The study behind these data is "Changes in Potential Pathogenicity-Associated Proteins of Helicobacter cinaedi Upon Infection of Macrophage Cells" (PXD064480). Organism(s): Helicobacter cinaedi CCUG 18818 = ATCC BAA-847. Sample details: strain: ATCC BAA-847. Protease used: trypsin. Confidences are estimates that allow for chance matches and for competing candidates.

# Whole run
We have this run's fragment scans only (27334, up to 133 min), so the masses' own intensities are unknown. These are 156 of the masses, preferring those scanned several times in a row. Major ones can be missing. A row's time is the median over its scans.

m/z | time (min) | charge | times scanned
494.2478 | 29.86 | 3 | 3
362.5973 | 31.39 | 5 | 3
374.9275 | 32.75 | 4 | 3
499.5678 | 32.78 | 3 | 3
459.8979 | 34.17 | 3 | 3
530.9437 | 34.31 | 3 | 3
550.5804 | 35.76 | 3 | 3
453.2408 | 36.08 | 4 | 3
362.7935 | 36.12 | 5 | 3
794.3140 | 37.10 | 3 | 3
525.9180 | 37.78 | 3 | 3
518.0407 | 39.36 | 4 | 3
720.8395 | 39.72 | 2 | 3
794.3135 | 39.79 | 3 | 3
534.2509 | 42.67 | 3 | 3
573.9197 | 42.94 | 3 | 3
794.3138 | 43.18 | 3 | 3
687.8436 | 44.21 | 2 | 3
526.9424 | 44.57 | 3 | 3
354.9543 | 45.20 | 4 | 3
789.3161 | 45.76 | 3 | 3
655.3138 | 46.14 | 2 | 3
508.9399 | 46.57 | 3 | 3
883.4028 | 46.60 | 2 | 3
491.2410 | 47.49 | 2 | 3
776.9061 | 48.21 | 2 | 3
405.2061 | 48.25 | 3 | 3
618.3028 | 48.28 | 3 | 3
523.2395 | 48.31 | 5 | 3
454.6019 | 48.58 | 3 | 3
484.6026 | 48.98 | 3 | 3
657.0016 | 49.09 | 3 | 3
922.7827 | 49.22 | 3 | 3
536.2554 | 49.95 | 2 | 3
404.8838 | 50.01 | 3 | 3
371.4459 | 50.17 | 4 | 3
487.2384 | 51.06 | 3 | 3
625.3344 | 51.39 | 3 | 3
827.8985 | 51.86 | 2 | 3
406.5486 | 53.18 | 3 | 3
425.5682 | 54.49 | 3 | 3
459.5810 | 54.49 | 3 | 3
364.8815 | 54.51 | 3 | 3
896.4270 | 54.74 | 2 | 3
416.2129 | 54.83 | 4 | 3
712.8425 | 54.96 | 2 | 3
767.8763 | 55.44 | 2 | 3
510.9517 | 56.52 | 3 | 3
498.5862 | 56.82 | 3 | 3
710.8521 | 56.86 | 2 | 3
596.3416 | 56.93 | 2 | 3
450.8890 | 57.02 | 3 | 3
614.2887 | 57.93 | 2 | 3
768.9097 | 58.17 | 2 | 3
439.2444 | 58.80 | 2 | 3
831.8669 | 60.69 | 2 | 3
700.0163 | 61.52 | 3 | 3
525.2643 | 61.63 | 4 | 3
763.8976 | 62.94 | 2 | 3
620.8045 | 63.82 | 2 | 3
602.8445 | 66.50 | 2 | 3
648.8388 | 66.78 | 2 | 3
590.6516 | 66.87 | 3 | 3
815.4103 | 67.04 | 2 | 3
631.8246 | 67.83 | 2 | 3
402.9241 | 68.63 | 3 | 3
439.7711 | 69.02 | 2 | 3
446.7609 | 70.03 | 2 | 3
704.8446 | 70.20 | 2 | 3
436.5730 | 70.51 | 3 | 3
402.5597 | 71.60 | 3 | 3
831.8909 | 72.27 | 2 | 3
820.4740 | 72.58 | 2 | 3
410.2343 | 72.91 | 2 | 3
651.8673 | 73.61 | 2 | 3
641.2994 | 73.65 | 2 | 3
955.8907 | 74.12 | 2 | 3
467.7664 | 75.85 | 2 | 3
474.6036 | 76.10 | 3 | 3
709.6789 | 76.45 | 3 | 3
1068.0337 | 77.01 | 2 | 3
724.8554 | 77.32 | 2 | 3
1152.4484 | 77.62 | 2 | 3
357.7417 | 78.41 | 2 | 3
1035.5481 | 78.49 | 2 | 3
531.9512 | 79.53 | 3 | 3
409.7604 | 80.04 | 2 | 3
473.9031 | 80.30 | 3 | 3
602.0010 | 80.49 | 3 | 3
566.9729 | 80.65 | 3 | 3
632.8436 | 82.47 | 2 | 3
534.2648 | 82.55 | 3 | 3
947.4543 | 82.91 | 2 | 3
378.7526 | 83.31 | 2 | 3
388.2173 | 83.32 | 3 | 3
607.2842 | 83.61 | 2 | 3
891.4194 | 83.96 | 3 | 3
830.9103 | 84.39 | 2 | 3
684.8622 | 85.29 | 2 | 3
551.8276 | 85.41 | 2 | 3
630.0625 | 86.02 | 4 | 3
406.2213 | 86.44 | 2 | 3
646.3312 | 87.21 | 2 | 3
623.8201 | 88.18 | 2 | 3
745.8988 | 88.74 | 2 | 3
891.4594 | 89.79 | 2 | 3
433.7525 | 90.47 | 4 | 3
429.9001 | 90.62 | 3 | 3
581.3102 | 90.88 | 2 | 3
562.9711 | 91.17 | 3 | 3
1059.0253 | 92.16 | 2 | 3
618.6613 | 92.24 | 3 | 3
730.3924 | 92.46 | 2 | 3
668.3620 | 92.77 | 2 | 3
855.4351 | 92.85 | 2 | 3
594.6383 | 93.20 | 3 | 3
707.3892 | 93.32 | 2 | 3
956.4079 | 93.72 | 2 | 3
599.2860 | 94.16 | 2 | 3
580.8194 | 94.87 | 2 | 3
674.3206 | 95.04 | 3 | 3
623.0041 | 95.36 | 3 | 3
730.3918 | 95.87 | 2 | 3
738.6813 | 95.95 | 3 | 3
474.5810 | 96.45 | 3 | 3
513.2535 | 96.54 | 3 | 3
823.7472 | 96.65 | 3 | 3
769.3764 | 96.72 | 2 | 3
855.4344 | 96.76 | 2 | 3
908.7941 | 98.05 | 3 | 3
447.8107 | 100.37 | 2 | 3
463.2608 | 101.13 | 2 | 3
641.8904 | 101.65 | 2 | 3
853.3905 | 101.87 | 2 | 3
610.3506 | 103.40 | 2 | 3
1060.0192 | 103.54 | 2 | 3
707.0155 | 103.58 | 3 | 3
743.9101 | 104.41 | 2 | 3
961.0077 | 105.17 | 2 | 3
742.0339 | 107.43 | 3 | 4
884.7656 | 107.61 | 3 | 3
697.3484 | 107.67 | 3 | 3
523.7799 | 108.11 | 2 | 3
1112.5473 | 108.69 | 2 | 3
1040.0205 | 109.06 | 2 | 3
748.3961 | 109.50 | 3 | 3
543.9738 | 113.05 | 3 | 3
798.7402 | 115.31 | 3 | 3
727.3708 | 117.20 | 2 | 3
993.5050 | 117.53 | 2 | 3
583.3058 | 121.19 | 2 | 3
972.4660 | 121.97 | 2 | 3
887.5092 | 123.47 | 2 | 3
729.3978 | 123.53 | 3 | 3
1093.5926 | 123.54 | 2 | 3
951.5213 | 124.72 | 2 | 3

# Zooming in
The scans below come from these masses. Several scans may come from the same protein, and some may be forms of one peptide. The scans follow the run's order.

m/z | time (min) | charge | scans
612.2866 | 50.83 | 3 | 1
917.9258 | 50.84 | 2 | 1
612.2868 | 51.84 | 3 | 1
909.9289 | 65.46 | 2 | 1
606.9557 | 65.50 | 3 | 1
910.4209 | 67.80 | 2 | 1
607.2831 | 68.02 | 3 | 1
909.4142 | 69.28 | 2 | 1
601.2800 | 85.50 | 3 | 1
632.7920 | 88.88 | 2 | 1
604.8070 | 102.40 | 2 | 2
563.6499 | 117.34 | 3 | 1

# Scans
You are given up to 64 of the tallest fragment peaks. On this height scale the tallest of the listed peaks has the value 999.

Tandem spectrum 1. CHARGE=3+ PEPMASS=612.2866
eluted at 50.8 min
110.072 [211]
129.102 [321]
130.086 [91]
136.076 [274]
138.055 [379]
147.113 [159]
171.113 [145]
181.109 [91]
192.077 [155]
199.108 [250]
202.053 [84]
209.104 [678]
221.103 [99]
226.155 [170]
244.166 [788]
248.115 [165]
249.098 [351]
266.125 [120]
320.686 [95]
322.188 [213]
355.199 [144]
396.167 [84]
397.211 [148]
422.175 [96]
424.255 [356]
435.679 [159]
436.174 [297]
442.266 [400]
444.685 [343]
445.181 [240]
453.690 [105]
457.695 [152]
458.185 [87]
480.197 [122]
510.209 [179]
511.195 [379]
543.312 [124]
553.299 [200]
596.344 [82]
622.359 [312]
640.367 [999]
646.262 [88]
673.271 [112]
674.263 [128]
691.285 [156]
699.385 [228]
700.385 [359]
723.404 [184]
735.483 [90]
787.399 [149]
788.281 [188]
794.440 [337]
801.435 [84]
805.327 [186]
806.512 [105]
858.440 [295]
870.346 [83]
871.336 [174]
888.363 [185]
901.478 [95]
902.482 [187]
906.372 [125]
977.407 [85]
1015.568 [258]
Proposed peptide: QHFDYNTAAM(ox)PTPTPK
Probability: 99%
From: 50 kDa outer membrane protein (HCCG_01314, A0ABN0BB14)
Peaks accounted for: y6 = 640.37; y2 = 244.17; y4 = 442.27; b4-NH3 = 511.20; y4-H2O = 424.26; b2-NH3 = 249.10; b7-H2O++ = 444.69; y8-CH4SO = 794.44; y1-H2O = 129.10; y6-H2O = 622.36; y8 = 858.44; Y immonium = 136.08; int PT = 199.11; b7-NH3++ = 445.18; H immonium = 110.07; b6 = 805.33; b7-H2O = 888.36; y7-CH4SO = 723.40; b4-H2O = 510.21; y2-H2O = 226.16; b2-H2O = 248.12; y1 = 147.11; b5 = 691.29; y7 = 787.40; int PTPT = 397.21; int PT-CO = 171.11; b5-NH3 = 674.26; b7 = 906.37; y5 = 543.31; b2 = 266.13; b5-H2O = 673.27; b7++ = 453.69; y6++ = 320.69; y1-NH3 = 130.09; b8 = 977.41; b3-NH3 = 396.17

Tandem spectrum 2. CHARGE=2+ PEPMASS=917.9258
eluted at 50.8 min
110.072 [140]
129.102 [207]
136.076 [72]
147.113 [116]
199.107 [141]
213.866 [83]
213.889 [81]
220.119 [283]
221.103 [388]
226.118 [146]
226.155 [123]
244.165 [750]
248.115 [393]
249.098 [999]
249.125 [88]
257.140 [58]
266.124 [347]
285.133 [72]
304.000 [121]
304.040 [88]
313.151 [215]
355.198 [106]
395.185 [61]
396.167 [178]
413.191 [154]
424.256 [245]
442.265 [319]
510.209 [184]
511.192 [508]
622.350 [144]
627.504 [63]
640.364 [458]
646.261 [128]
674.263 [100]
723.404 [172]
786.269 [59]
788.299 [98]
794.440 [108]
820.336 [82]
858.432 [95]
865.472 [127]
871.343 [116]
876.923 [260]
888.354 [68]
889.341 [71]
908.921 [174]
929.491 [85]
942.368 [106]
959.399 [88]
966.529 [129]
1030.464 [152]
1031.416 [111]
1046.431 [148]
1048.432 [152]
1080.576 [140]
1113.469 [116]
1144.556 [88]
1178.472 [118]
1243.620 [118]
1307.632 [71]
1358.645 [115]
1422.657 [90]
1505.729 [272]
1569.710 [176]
Same neutral mass as scan 1, in a different charge state and at about the same time. Shared peaks include that scan's b2, y1, y2, y4, y6 and y8.
Proposed peptide: QHFDYNTAAM(ox)PTPTPK
Probability: 99%
From: 50 kDa outer membrane protein (HCCG_01314, A0ABN0BB14)
Peaks accounted for: b2-NH3 = 249.10; y2 = 244.17; b4-NH3 = 511.19; y6 = 640.36; b2-H2O = 248.12; b2 = 266.12; y4 = 442.27; y14-CH4SO = 1505.73; y4-H2O = 424.26; y1-H2O = 129.10; b4-H2O = 510.21; b3-NH3 = 396.17; y14 = 1569.71; precursor-H2O++ = 908.92; y7-CH4SO = 723.40; b3 = 413.19; b9 = 1048.43; y6-H2O = 622.35; int PT = 199.11; H immonium = 110.07; y10-CH4SO = 966.53; y9-CH4SO = 865.47; y2-H2O = 226.16; y12-CH4SO = 1243.62; b10-NH3 = 1178.47; y1 = 147.11; b9-NH3 = 1031.42; y8-CH4SO = 794.44; b5-NH3 = 674.26; b6-NH3 = 788.30; y8 = 858.43; y13 = 1422.66; y11 = 1144.56; b8-H2O = 959.40; y9 = 929.49; Y immonium = 136.08; int HF = 285.13; y12 = 1307.63; b7-NH3 = 889.34; b7-H2O = 888.35; b3-H2O = 395.19; int HF-CO = 257.14

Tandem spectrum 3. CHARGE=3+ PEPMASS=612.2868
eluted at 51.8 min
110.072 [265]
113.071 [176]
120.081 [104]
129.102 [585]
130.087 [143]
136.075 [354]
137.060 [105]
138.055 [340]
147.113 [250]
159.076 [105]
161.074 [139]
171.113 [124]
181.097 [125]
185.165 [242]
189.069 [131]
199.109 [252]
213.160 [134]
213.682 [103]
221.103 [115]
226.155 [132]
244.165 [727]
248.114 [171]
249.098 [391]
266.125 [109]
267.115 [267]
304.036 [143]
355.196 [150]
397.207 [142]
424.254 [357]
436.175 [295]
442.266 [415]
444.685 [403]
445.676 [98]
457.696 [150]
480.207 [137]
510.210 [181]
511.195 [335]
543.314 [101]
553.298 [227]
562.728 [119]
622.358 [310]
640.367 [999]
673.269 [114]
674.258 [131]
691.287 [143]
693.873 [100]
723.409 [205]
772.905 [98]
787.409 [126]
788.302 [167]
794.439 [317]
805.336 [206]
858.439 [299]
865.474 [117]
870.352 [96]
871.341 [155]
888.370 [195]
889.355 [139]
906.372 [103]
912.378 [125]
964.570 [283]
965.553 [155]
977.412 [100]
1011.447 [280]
The same precursor as scan 1. Recurring here: that scan's b8, y1, y2, y4, y5, y6, y7 and y8.
Proposed peptide: QHFDYNTAAM(ox)PTPTPK
Probability: 99%
From: 50 kDa outer membrane protein (HCCG_01314, A0ABN0BB14)
Peaks accounted for: y6 = 640.37; y2 = 244.17; y1-H2O = 129.10; y4 = 442.27; b7-H2O++ = 444.69; b2-NH3 = 249.10; y4-H2O = 424.25; Y immonium = 136.08; b4-NH3 = 511.20; y8-CH4SO = 794.44; y6-H2O = 622.36; y8 = 858.44; H immonium = 110.07; int PT = 199.11; y1 = 147.11; y7-CH4SO = 723.41; b7-H2O = 888.37; b4-H2O = 510.21; b2-H2O = 248.11; b6-NH3 = 788.30; b5 = 691.29; y1-NH3 = 130.09; int PTPT = 397.21; b7-NH3 = 889.36; b8-H2O++ = 480.21; y2-H2O = 226.16; b5-NH3 = 674.26; y7 = 787.41; int PT-H2O = 181.10; int PT-CO = 171.11; y9-CH4SO = 865.47; b5-H2O = 673.27; b2 = 266.13; F immonium = 120.08; b7 = 906.37; y5 = 543.31; b8 = 977.41

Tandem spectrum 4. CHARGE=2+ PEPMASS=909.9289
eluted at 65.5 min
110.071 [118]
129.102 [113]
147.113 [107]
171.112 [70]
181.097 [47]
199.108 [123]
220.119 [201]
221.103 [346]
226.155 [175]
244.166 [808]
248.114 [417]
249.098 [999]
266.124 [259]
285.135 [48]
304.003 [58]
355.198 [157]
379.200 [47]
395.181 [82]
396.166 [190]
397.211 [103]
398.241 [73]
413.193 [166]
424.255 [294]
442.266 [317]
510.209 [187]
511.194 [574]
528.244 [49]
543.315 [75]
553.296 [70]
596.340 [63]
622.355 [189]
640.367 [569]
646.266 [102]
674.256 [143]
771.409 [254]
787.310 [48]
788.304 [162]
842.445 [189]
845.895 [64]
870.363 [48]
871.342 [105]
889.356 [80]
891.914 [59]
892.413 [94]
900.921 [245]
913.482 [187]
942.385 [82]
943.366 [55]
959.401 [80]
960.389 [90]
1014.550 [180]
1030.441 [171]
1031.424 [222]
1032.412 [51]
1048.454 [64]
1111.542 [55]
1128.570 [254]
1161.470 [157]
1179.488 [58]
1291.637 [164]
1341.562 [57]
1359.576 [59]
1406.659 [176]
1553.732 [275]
Relative to scan 2, the neutral mass is about 15.99 Da lighter. Recurring here: scan 2's b2, b3, b9, y1, y2, y4 and y6. Moved by the same mass: scan 2's y8 to 842.45, y9 to 913.48, y11 to 1128.57, y12 to 1291.64, y13 to 1406.66.
Proposed peptide: QHFDYNTAAMPTPTPK
Probability: 99%
From: 50 kDa outer membrane protein (HCCG_01314, A0ABN0BB14)
Peaks accounted for: b2-NH3 = 249.10; y2 = 244.17; b4-NH3 = 511.19; y6 = 640.37; b2-H2O = 248.11; y4 = 442.27; y4-H2O = 424.26; y14 = 1553.73; b2 = 266.12; y7 = 771.41; y11 = 1128.57; precursor-H2O++ = 900.92; b9-NH3 = 1031.42; b3-NH3 = 396.17; y6-H2O = 622.36; y8 = 842.45; y9 = 913.48; b4-H2O = 510.21; y13 = 1406.66; y2-H2O = 226.16; b9-H2O = 1030.44; b3 = 413.19; y12 = 1291.64; b6-NH3 = 788.30; b10-H2O = 1161.47; b5-NH3 = 674.26; int PT = 199.11; H immonium = 110.07; y1-H2O = 129.10; y1 = 147.11; int PTPT = 397.21; b8-NH3 = 960.39; b3-H2O = 395.18; b8-H2O = 959.40; b7-NH3 = 889.36; y5 = 543.32; int PT-CO = 171.11; b9 = 1048.45; y15++ = 845.90; b12-H2O = 1359.58; b10 = 1179.49; y11-NH3 = 1111.54; int HF = 285.14; b6-H2O = 787.31; int PT-H2O = 181.10

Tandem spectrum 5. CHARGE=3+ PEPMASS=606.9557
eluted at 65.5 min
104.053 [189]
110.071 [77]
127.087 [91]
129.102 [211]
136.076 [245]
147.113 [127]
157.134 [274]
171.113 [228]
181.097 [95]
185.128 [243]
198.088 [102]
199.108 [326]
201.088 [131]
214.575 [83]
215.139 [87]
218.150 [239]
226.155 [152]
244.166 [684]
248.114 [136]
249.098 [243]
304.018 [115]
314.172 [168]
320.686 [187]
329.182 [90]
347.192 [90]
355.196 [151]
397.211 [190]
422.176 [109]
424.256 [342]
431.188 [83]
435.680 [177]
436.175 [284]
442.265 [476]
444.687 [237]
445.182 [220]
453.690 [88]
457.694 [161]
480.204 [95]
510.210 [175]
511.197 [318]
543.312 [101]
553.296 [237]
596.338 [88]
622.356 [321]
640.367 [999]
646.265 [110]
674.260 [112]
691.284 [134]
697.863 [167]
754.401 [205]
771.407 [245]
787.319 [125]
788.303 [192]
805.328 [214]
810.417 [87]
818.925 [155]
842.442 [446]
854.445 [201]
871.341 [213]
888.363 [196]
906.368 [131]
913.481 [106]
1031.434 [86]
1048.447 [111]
Same neutral mass as scan 4, at another charge and at about the same time. The peaks in common include scan 4's y1, y2, y4, y5, y6, y7, y8 and y9.
Proposed peptide: QHFDYNTAAMPTPTPK
Probability: 99%
From: 50 kDa outer membrane protein (HCCG_01314, A0ABN0BB14)
Peaks accounted for: y6 = 640.37; y2 = 244.17; y4 = 442.27; y8 = 842.44; y4-H2O = 424.26; int PT = 199.11; y6-H2O = 622.36; b4-NH3 = 511.20; Y immonium = 136.08; y7 = 771.41; b2-NH3 = 249.10; b7-H2O++ = 444.69; int PT-CO = 171.11; b6 = 805.33; y1-H2O = 129.10; b7-H2O = 888.36; b6-NH3 = 788.30; int PTPT = 397.21; M immonium = 104.05; y6++ = 320.69; b4-H2O = 510.21; y2-H2O = 226.16; b2-H2O = 248.11; b5 = 691.28; b7 = 906.37; y1 = 147.11; b6-H2O = 787.32; b5-NH3 = 674.26; b9 = 1048.45; y9 = 913.48; y5 = 543.31; int PT-H2O = 181.10; b8-H2O++ = 480.20; b7++ = 453.69; H immonium = 110.07

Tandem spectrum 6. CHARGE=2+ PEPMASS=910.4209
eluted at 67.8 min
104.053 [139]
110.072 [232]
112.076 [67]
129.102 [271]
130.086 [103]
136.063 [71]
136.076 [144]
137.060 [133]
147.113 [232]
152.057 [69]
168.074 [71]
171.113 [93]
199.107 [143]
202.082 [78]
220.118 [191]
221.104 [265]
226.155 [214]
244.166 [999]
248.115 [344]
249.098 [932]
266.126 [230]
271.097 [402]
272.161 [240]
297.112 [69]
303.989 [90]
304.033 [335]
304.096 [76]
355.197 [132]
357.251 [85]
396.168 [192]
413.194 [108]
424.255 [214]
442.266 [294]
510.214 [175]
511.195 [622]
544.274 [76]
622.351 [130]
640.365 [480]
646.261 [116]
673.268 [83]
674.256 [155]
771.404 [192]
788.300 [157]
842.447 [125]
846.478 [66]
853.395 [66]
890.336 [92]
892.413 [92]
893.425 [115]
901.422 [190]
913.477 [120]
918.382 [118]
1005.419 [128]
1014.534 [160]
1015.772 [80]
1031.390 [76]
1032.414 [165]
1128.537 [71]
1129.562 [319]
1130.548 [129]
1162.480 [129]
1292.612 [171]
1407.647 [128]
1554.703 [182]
Relative to scan 5, this peptide measures about 0.98 Da heavier. The peaks in common include that scan's y1, y2, y4, y6, y7, y8 and y9.
Proposed peptide: QHFDYN(deam)TAAMPTPTPK
Probability: 99%
From: 50 kDa outer membrane protein (HCCG_01314, A0ABN0BB14)
Peaks accounted for: y2 = 244.17; b2-NH3 = 249.10; b4-NH3 = 511.20; y6 = 640.37; b2-H2O = 248.12; y11 = 1129.56; y4 = 442.27; y1-H2O = 129.10; H immonium = 110.07; y1 = 147.11; b2 = 266.13; y4-H2O = 424.26; y2-H2O = 226.16; b3-NH3 = 396.17; y7 = 771.40; precursor-H2O++ = 901.42; y14 = 1554.70; b4-H2O = 510.21; y12 = 1292.61; b9-NH3 = 1032.41; y10 = 1014.53; b6-H2O = 788.30; b5-NH3 = 674.26; Y immonium = 136.08; int PT = 199.11; M immonium = 104.05; y6-H2O = 622.35; b10-H2O = 1162.48; y13 = 1407.65; y8 = 842.45; y9 = 913.48; b3 = 413.19; y1-NH3 = 130.09; int PT-CO = 171.11; b7-NH3 = 890.34; b5-H2O = 673.27

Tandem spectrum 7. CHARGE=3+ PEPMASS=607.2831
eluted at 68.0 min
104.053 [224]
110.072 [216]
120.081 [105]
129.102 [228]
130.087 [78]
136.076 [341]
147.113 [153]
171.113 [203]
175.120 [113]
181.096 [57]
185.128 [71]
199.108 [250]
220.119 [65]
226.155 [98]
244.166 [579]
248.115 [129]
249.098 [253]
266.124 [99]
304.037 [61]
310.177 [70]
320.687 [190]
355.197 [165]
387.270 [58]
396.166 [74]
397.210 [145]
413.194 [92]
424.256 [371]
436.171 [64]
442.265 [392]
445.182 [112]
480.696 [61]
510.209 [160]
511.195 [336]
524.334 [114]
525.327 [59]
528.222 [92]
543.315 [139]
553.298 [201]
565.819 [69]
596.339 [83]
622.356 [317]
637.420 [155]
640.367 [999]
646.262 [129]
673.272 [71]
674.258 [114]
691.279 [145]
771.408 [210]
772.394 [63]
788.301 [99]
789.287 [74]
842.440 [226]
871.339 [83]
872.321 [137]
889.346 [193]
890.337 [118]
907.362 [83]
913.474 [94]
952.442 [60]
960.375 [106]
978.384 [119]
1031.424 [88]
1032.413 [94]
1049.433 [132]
Same neutral mass as scan 6, in a different charge state and at about the same time. Shared peaks include scan 6's b3, y1, y2, y4, y6, y7, y8 and y9.
Proposed peptide: QHFDYN(deam)TAAMPTPTPK
Probability: 98%
From: 50 kDa outer membrane protein (HCCG_01314, A0ABN0BB14)
Peaks accounted for: y6 = 640.37; y2 = 244.17; y4 = 442.27; y4-H2O = 424.26; Y immonium = 136.08; b4-NH3 = 511.20; y6-H2O = 622.36; b2-NH3 = 249.10; int PT = 199.11; y1-H2O = 129.10; y8 = 842.44; M immonium = 104.05; H immonium = 110.07; y7 = 771.41; int PT-CO = 171.11; b7-H2O = 889.35; y6++ = 320.69; b4-H2O = 510.21; y1 = 147.11; int PTPT = 397.21; b5 = 691.28; y5 = 543.32; b9 = 1049.43; b2-H2O = 248.12; b8 = 978.38; b7-NH3 = 890.34; b5-NH3 = 674.26; b7-H2O++ = 445.18; b8-H2O = 960.38; F immonium = 120.08; b6-H2O = 788.30; b2 = 266.12; y2-H2O = 226.16; b9-NH3 = 1032.41; y9 = 913.47; b4 = 528.22; b3 = 413.19; b9-H2O = 1031.42; b7 = 907.36; y1-NH3 = 130.09; b6-NH3 = 789.29; b3-NH3 = 396.17; b5-H2O = 673.27; b8-H2O++ = 480.70; int PT-H2O = 181.10

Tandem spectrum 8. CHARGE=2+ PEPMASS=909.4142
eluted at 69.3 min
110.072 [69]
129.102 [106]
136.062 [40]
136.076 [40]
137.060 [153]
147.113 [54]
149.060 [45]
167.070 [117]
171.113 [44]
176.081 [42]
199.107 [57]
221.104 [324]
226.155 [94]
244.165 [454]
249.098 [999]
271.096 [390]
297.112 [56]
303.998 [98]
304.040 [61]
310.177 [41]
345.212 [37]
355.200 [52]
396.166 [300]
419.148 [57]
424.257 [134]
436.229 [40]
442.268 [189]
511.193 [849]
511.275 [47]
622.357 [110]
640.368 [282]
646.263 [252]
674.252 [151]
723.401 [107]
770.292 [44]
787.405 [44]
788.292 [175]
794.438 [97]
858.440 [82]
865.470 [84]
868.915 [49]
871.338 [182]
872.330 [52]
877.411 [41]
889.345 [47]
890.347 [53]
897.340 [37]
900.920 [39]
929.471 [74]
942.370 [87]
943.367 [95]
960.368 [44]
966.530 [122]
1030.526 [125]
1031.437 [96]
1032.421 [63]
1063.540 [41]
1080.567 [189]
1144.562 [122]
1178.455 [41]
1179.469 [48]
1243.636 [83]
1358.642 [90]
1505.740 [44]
Compared with scan 2, the neutral mass is about 17.02 Da lighter. Shared peaks include that scan's y1, y2, y4, y6, y8, y9 and y11. Moved by the same mass: scan 2's b2 to 249.10, b3 to 396.17.
Proposed peptide: (pyro)-QHFDYNTAAM(ox)PTPTPK
Probability: 99%
From: 50 kDa outer membrane protein (HCCG_01314, A0ABN0BB14)
Peaks accounted for: b2 = 249.10; b4 = 511.19; y2 = 244.17; a2 = 221.10; b3 = 396.17; y6 = 640.37; a5 = 646.26; y4 = 442.27; y11-CH4SO = 1080.57; b7-H2O = 871.34; b6 = 788.29; b5 = 674.25; y4-H2O = 424.26; y10 = 1030.53; y10-CH4SO = 966.53; y11 = 1144.56; y6-H2O = 622.36; y7-CH4SO = 723.40; y1-H2O = 129.10; y8-CH4SO = 794.44; b9 = 1031.44; b8-NH3 = 943.37; y2-H2O = 226.16; b8-H2O = 942.37; y12-CH4SO = 1243.64; y8 = 858.44; y9 = 929.47; H immonium = 110.07; int PT = 199.11; y1 = 147.11; b7-NH3 = 872.33; b7 = 889.35; y7 = 787.41; int PT-CO = 171.11; b6-H2O = 770.29; b10 = 1178.46; precursor-CH4SO++ = 877.41; Y immonium = 136.08; y3 = 345.21

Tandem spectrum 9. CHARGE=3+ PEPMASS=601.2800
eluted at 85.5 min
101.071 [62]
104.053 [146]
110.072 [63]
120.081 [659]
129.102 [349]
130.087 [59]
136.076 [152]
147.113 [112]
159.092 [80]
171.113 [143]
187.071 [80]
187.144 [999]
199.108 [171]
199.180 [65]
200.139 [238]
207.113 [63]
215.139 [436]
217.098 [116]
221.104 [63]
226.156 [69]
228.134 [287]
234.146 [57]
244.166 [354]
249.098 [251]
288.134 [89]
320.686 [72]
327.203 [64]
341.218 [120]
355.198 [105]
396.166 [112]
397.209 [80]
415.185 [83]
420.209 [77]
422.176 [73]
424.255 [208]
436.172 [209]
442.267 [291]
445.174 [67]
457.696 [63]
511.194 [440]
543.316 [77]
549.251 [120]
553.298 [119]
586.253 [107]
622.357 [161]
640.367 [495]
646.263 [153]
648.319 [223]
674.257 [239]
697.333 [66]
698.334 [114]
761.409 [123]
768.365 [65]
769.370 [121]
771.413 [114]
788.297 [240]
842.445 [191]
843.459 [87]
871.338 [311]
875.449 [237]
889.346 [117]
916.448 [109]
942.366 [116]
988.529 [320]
Relative to scan 8, the neutral mass is about 16.00 Da lighter. The peaks in common include scan 8's b4, b5, b6, b7, y1, y2, y4 and y6. Moved by the same mass: that scan's y7 to 771.41, y8 to 842.45.
Proposed peptide: (pyro)-QHFDYNTAAMPTPTPK
Probability: 99%
From: 50 kDa outer membrane protein (HCCG_01314, A0ABN0BB14)
Peaks accounted for: F immonium = 120.08; y6 = 640.37; b4 = 511.19; y2 = 244.17; y1-H2O = 129.10; b7-H2O = 871.34; y4 = 442.27; b2 = 249.10; b6 = 788.30; b5 = 674.26; b7-H2O++ = 436.17; y4-H2O = 424.26; y8 = 842.45; int PT = 199.11; y6-H2O = 622.36; a5 = 646.26; Y immonium = 136.08; M immonium = 104.05; int PT-CO = 171.11; b7 = 889.35; b8-H2O = 942.37; y7 = 771.41; y1 = 147.11; b3 = 396.17; int PTPT = 397.21; y5 = 543.32; y6++ = 320.69; y2-H2O = 226.16; b7++ = 445.17; y14-H2O++ = 768.37; y3-H2O = 327.20; a2 = 221.10; H immonium = 110.07; Q immonium = 101.07; y1-NH3 = 130.09

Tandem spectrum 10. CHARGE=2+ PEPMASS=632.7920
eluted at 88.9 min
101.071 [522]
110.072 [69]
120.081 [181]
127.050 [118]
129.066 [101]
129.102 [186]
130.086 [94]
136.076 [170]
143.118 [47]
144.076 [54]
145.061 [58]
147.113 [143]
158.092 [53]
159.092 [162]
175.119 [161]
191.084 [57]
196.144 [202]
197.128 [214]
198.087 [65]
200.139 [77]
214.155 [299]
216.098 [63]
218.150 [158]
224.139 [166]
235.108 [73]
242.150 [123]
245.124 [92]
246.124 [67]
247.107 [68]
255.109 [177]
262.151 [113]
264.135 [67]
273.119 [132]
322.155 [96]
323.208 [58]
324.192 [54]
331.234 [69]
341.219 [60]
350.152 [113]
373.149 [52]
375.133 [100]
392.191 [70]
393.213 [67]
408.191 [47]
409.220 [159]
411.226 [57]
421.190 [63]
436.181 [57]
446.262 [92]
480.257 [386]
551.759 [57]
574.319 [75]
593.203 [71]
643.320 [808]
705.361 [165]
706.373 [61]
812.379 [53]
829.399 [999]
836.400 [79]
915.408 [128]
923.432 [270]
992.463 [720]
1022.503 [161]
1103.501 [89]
Proposed peptide: GSQYWYAFSR
Probability: 99%
From: 50 kDa outer membrane protein (HCCG_01314, A0ABN0BB14)
Peaks accounted for: y6 = 829.40; y5 = 643.32; y7 = 992.46; Q immonium = 101.07; y4 = 480.26; F immonium = 120.08; b3-H2O = 255.11; Y immonium = 136.08; W immonium = 159.09; y1 = 175.12; y3 = 409.22; b3 = 273.12; b2-H2O = 127.05; int YW = 350.15; y2 = 262.15; int YW-CO = 322.16; a3 = 245.12; y8-NH3 = 1103.50; int YA = 235.11; y3-NH3 = 392.19; int SQ-H2O = 198.09; int SQ = 216.10; int WYA = 421.19; b2 = 145.06; y8-H2O++ = 551.76; b4 = 436.18; y6-NH3 = 812.38; y1-NH3 = 158.09; a4 = 408.19

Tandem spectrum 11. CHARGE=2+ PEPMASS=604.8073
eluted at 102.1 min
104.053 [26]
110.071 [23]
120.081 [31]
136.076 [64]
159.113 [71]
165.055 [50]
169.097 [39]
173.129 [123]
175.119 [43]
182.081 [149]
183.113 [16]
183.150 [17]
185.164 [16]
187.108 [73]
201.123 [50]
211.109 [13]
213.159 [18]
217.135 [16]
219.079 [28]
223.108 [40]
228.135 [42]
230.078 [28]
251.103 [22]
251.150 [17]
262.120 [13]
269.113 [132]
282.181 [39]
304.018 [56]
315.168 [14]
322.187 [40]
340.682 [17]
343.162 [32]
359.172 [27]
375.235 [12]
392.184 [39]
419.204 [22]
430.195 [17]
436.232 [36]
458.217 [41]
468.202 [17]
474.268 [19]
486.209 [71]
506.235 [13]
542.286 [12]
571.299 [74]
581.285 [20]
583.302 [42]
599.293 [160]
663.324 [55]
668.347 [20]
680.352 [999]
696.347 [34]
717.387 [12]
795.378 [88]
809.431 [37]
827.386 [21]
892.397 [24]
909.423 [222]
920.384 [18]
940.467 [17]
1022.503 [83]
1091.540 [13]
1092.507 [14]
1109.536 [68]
Proposed peptide: VSINDPFNFR
Probability: 99%
From: 50 kDa outer membrane protein (HCCG_01314, A0ABN0BB14)
Peaks accounted for: y5 = 680.35; y7 = 909.42; int SI-CO = 173.13; y6 = 795.38; y8 = 1022.50; b2 = 187.11; a2 = 159.11; y9 = 1109.54; y5-NH3 = 663.32; int SI = 201.12; y1 = 175.12; int IN = 228.14; y4 = 583.30; y2 = 322.19; b3-H2O = 282.18; b2-H2O = 169.10; y3 = 436.23; int IND = 343.16; F immonium = 120.08; int ND = 230.08; int PFN = 359.17; y7-NH3 = 892.40; y3-NH3 = 419.20; y5++ = 340.68; int SIND = 430.20; int SI-H2O = 183.11; int SIN = 315.17; y9-NH3 = 1092.51; y9-H2O = 1091.54; int FN = 262.12

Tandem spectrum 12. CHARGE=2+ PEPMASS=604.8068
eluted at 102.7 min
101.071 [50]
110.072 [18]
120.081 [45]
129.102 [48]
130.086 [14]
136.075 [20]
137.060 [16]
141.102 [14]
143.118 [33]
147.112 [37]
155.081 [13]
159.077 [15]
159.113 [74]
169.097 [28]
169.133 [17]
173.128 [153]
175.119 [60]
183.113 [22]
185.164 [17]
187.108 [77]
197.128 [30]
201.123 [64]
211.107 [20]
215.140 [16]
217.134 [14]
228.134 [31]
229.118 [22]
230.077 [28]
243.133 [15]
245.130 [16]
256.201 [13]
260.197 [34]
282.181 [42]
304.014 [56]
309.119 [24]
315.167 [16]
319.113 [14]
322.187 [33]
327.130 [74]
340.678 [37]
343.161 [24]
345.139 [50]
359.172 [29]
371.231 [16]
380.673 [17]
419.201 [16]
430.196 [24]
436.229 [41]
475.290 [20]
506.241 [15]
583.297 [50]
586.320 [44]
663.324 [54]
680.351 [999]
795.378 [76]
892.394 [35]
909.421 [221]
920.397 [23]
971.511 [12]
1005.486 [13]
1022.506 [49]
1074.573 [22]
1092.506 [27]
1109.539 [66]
Same precursor as scan 11. The peaks in common include scan 11's y3, y4, y5, y5++, y6, y7, y8 and y9.
Proposed peptide: VSINDPFNFR
Probability: 99%
From: 50 kDa outer membrane protein (HCCG_01314, A0ABN0BB14)
Peaks accounted for: y5 = 680.35; y7 = 909.42; int SI-CO = 173.13; b2 = 187.11; y6 = 795.38; a2 = 159.11; int NDP = 327.13; y9 = 1109.54; int SI = 201.12; y1 = 175.12; y5-NH3 = 663.32; y4 = 583.30; y8 = 1022.51; F immonium = 120.08; b3-H2O = 282.18; y3 = 436.23; y5++ = 340.68; y7-NH3 = 892.39; y2 = 322.19; int IN = 228.13; int PFN = 359.17; int ND = 230.08; b2-H2O = 169.10; y9-NH3 = 1092.51; int SIND = 430.20; int IND = 343.16; int SI-H2O = 183.11; int PF = 245.13; int SIN = 315.17; y3-NH3 = 419.20; int PFNF = 506.24; int PF-CO = 217.13; y8-NH3 = 1005.49

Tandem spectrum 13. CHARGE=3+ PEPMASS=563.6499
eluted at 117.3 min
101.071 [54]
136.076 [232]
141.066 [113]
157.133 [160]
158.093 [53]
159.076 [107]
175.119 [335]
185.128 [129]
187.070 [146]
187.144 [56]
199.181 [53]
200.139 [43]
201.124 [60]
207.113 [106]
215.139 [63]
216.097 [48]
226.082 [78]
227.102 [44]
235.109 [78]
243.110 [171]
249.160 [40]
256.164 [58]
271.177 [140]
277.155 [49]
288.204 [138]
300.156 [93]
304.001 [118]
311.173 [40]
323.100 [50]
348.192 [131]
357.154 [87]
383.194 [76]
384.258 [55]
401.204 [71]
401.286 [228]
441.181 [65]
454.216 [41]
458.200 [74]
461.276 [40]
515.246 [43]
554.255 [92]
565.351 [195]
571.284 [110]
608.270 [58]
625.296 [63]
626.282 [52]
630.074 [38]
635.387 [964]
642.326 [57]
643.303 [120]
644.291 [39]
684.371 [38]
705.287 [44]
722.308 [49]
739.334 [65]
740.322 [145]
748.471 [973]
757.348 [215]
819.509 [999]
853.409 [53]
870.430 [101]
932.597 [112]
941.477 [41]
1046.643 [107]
Proposed peptide: ADITNQNIALAYLLR
Probability: 99%
From: 50 kDa outer membrane protein (HCCG_01314, A0ABN0BB14)
Peaks accounted for: y7 = 819.51; y6 = 748.47; y5 = 635.39; y1 = 175.12; Y immonium = 136.08; y3 = 401.29; b7 = 757.35; int NQ = 243.11; int IA-CO = 157.13; b2 = 187.07; b7-NH3 = 740.32; y2-NH3 = 271.18; y2 = 288.20; int LAY = 348.19; int IA = 185.13; b6 = 643.30; y8 = 932.60; a2 = 159.08; y9 = 1046.64; int AY-CO = 207.11; b8 = 870.43; b3 = 300.16; int NQN = 357.15; int AY = 235.11; b4-H2O = 383.19; int TNQN = 458.20; b4 = 401.20; b7-H2O = 739.33; int IT = 215.14; b6-H2O = 625.30; int ALA = 256.16; int IT-CO = 187.14; y3-NH3 = 384.26; Q immonium = 101.07; b8-NH3 = 853.41; y1-NH3 = 158.09; b6-NH3 = 626.28; int YL = 277.16; int TN = 216.10; b5 = 515.25; b9 = 941.48; int LAYL = 461.28; int YL-CO = 249.16

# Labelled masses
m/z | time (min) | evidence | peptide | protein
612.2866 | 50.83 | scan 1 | QHFDYNTAAM(ox)PTPTPK | 50 kDa outer membrane protein (A0ABN0BB14)
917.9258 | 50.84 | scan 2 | QHFDYNTAAM(ox)PTPTPK | 50 kDa outer membrane protein (A0ABN0BB14)
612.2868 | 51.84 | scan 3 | QHFDYNTAAM(ox)PTPTPK | 50 kDa outer membrane protein (A0ABN0BB14)
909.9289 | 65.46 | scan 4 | QHFDYNTAAMPTPTPK | 50 kDa outer membrane protein (A0ABN0BB14)
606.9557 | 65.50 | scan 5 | QHFDYNTAAMPTPTPK | 50 kDa outer membrane protein (A0ABN0BB14)
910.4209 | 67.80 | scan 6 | QHFDYN(deam)TAAMPTPTPK | 50 kDa outer membrane protein (A0ABN0BB14)
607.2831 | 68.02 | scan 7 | QHFDYN(deam)TAAMPTPTPK | 50 kDa outer membrane protein (A0ABN0BB14)
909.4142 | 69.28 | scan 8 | (pyro)-QHFDYNTAAM(ox)PTPTPK | 50 kDa outer membrane protein (A0ABN0BB14)
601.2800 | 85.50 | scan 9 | (pyro)-QHFDYNTAAMPTPTPK | 50 kDa outer membrane protein (A0ABN0BB14)
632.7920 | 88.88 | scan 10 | GSQYWYAFSR | 50 kDa outer membrane protein (A0ABN0BB14)
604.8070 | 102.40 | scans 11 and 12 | VSINDPFNFR | 50 kDa outer membrane protein (A0ABN0BB14)
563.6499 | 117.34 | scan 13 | ADITNQNIALAYLLR | 50 kDa outer membrane protein (A0ABN0BB14)

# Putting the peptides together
- Scans 1, 2, 3, 4, 5, 6, 7, 8, 9, 10, 11, 12 and 13: 4 peptides of 50 kDa outer membrane protein (HCCG_01314, A0ABN0BB14). These scans cover residues 381-400 and 428-458 of its 459 residues.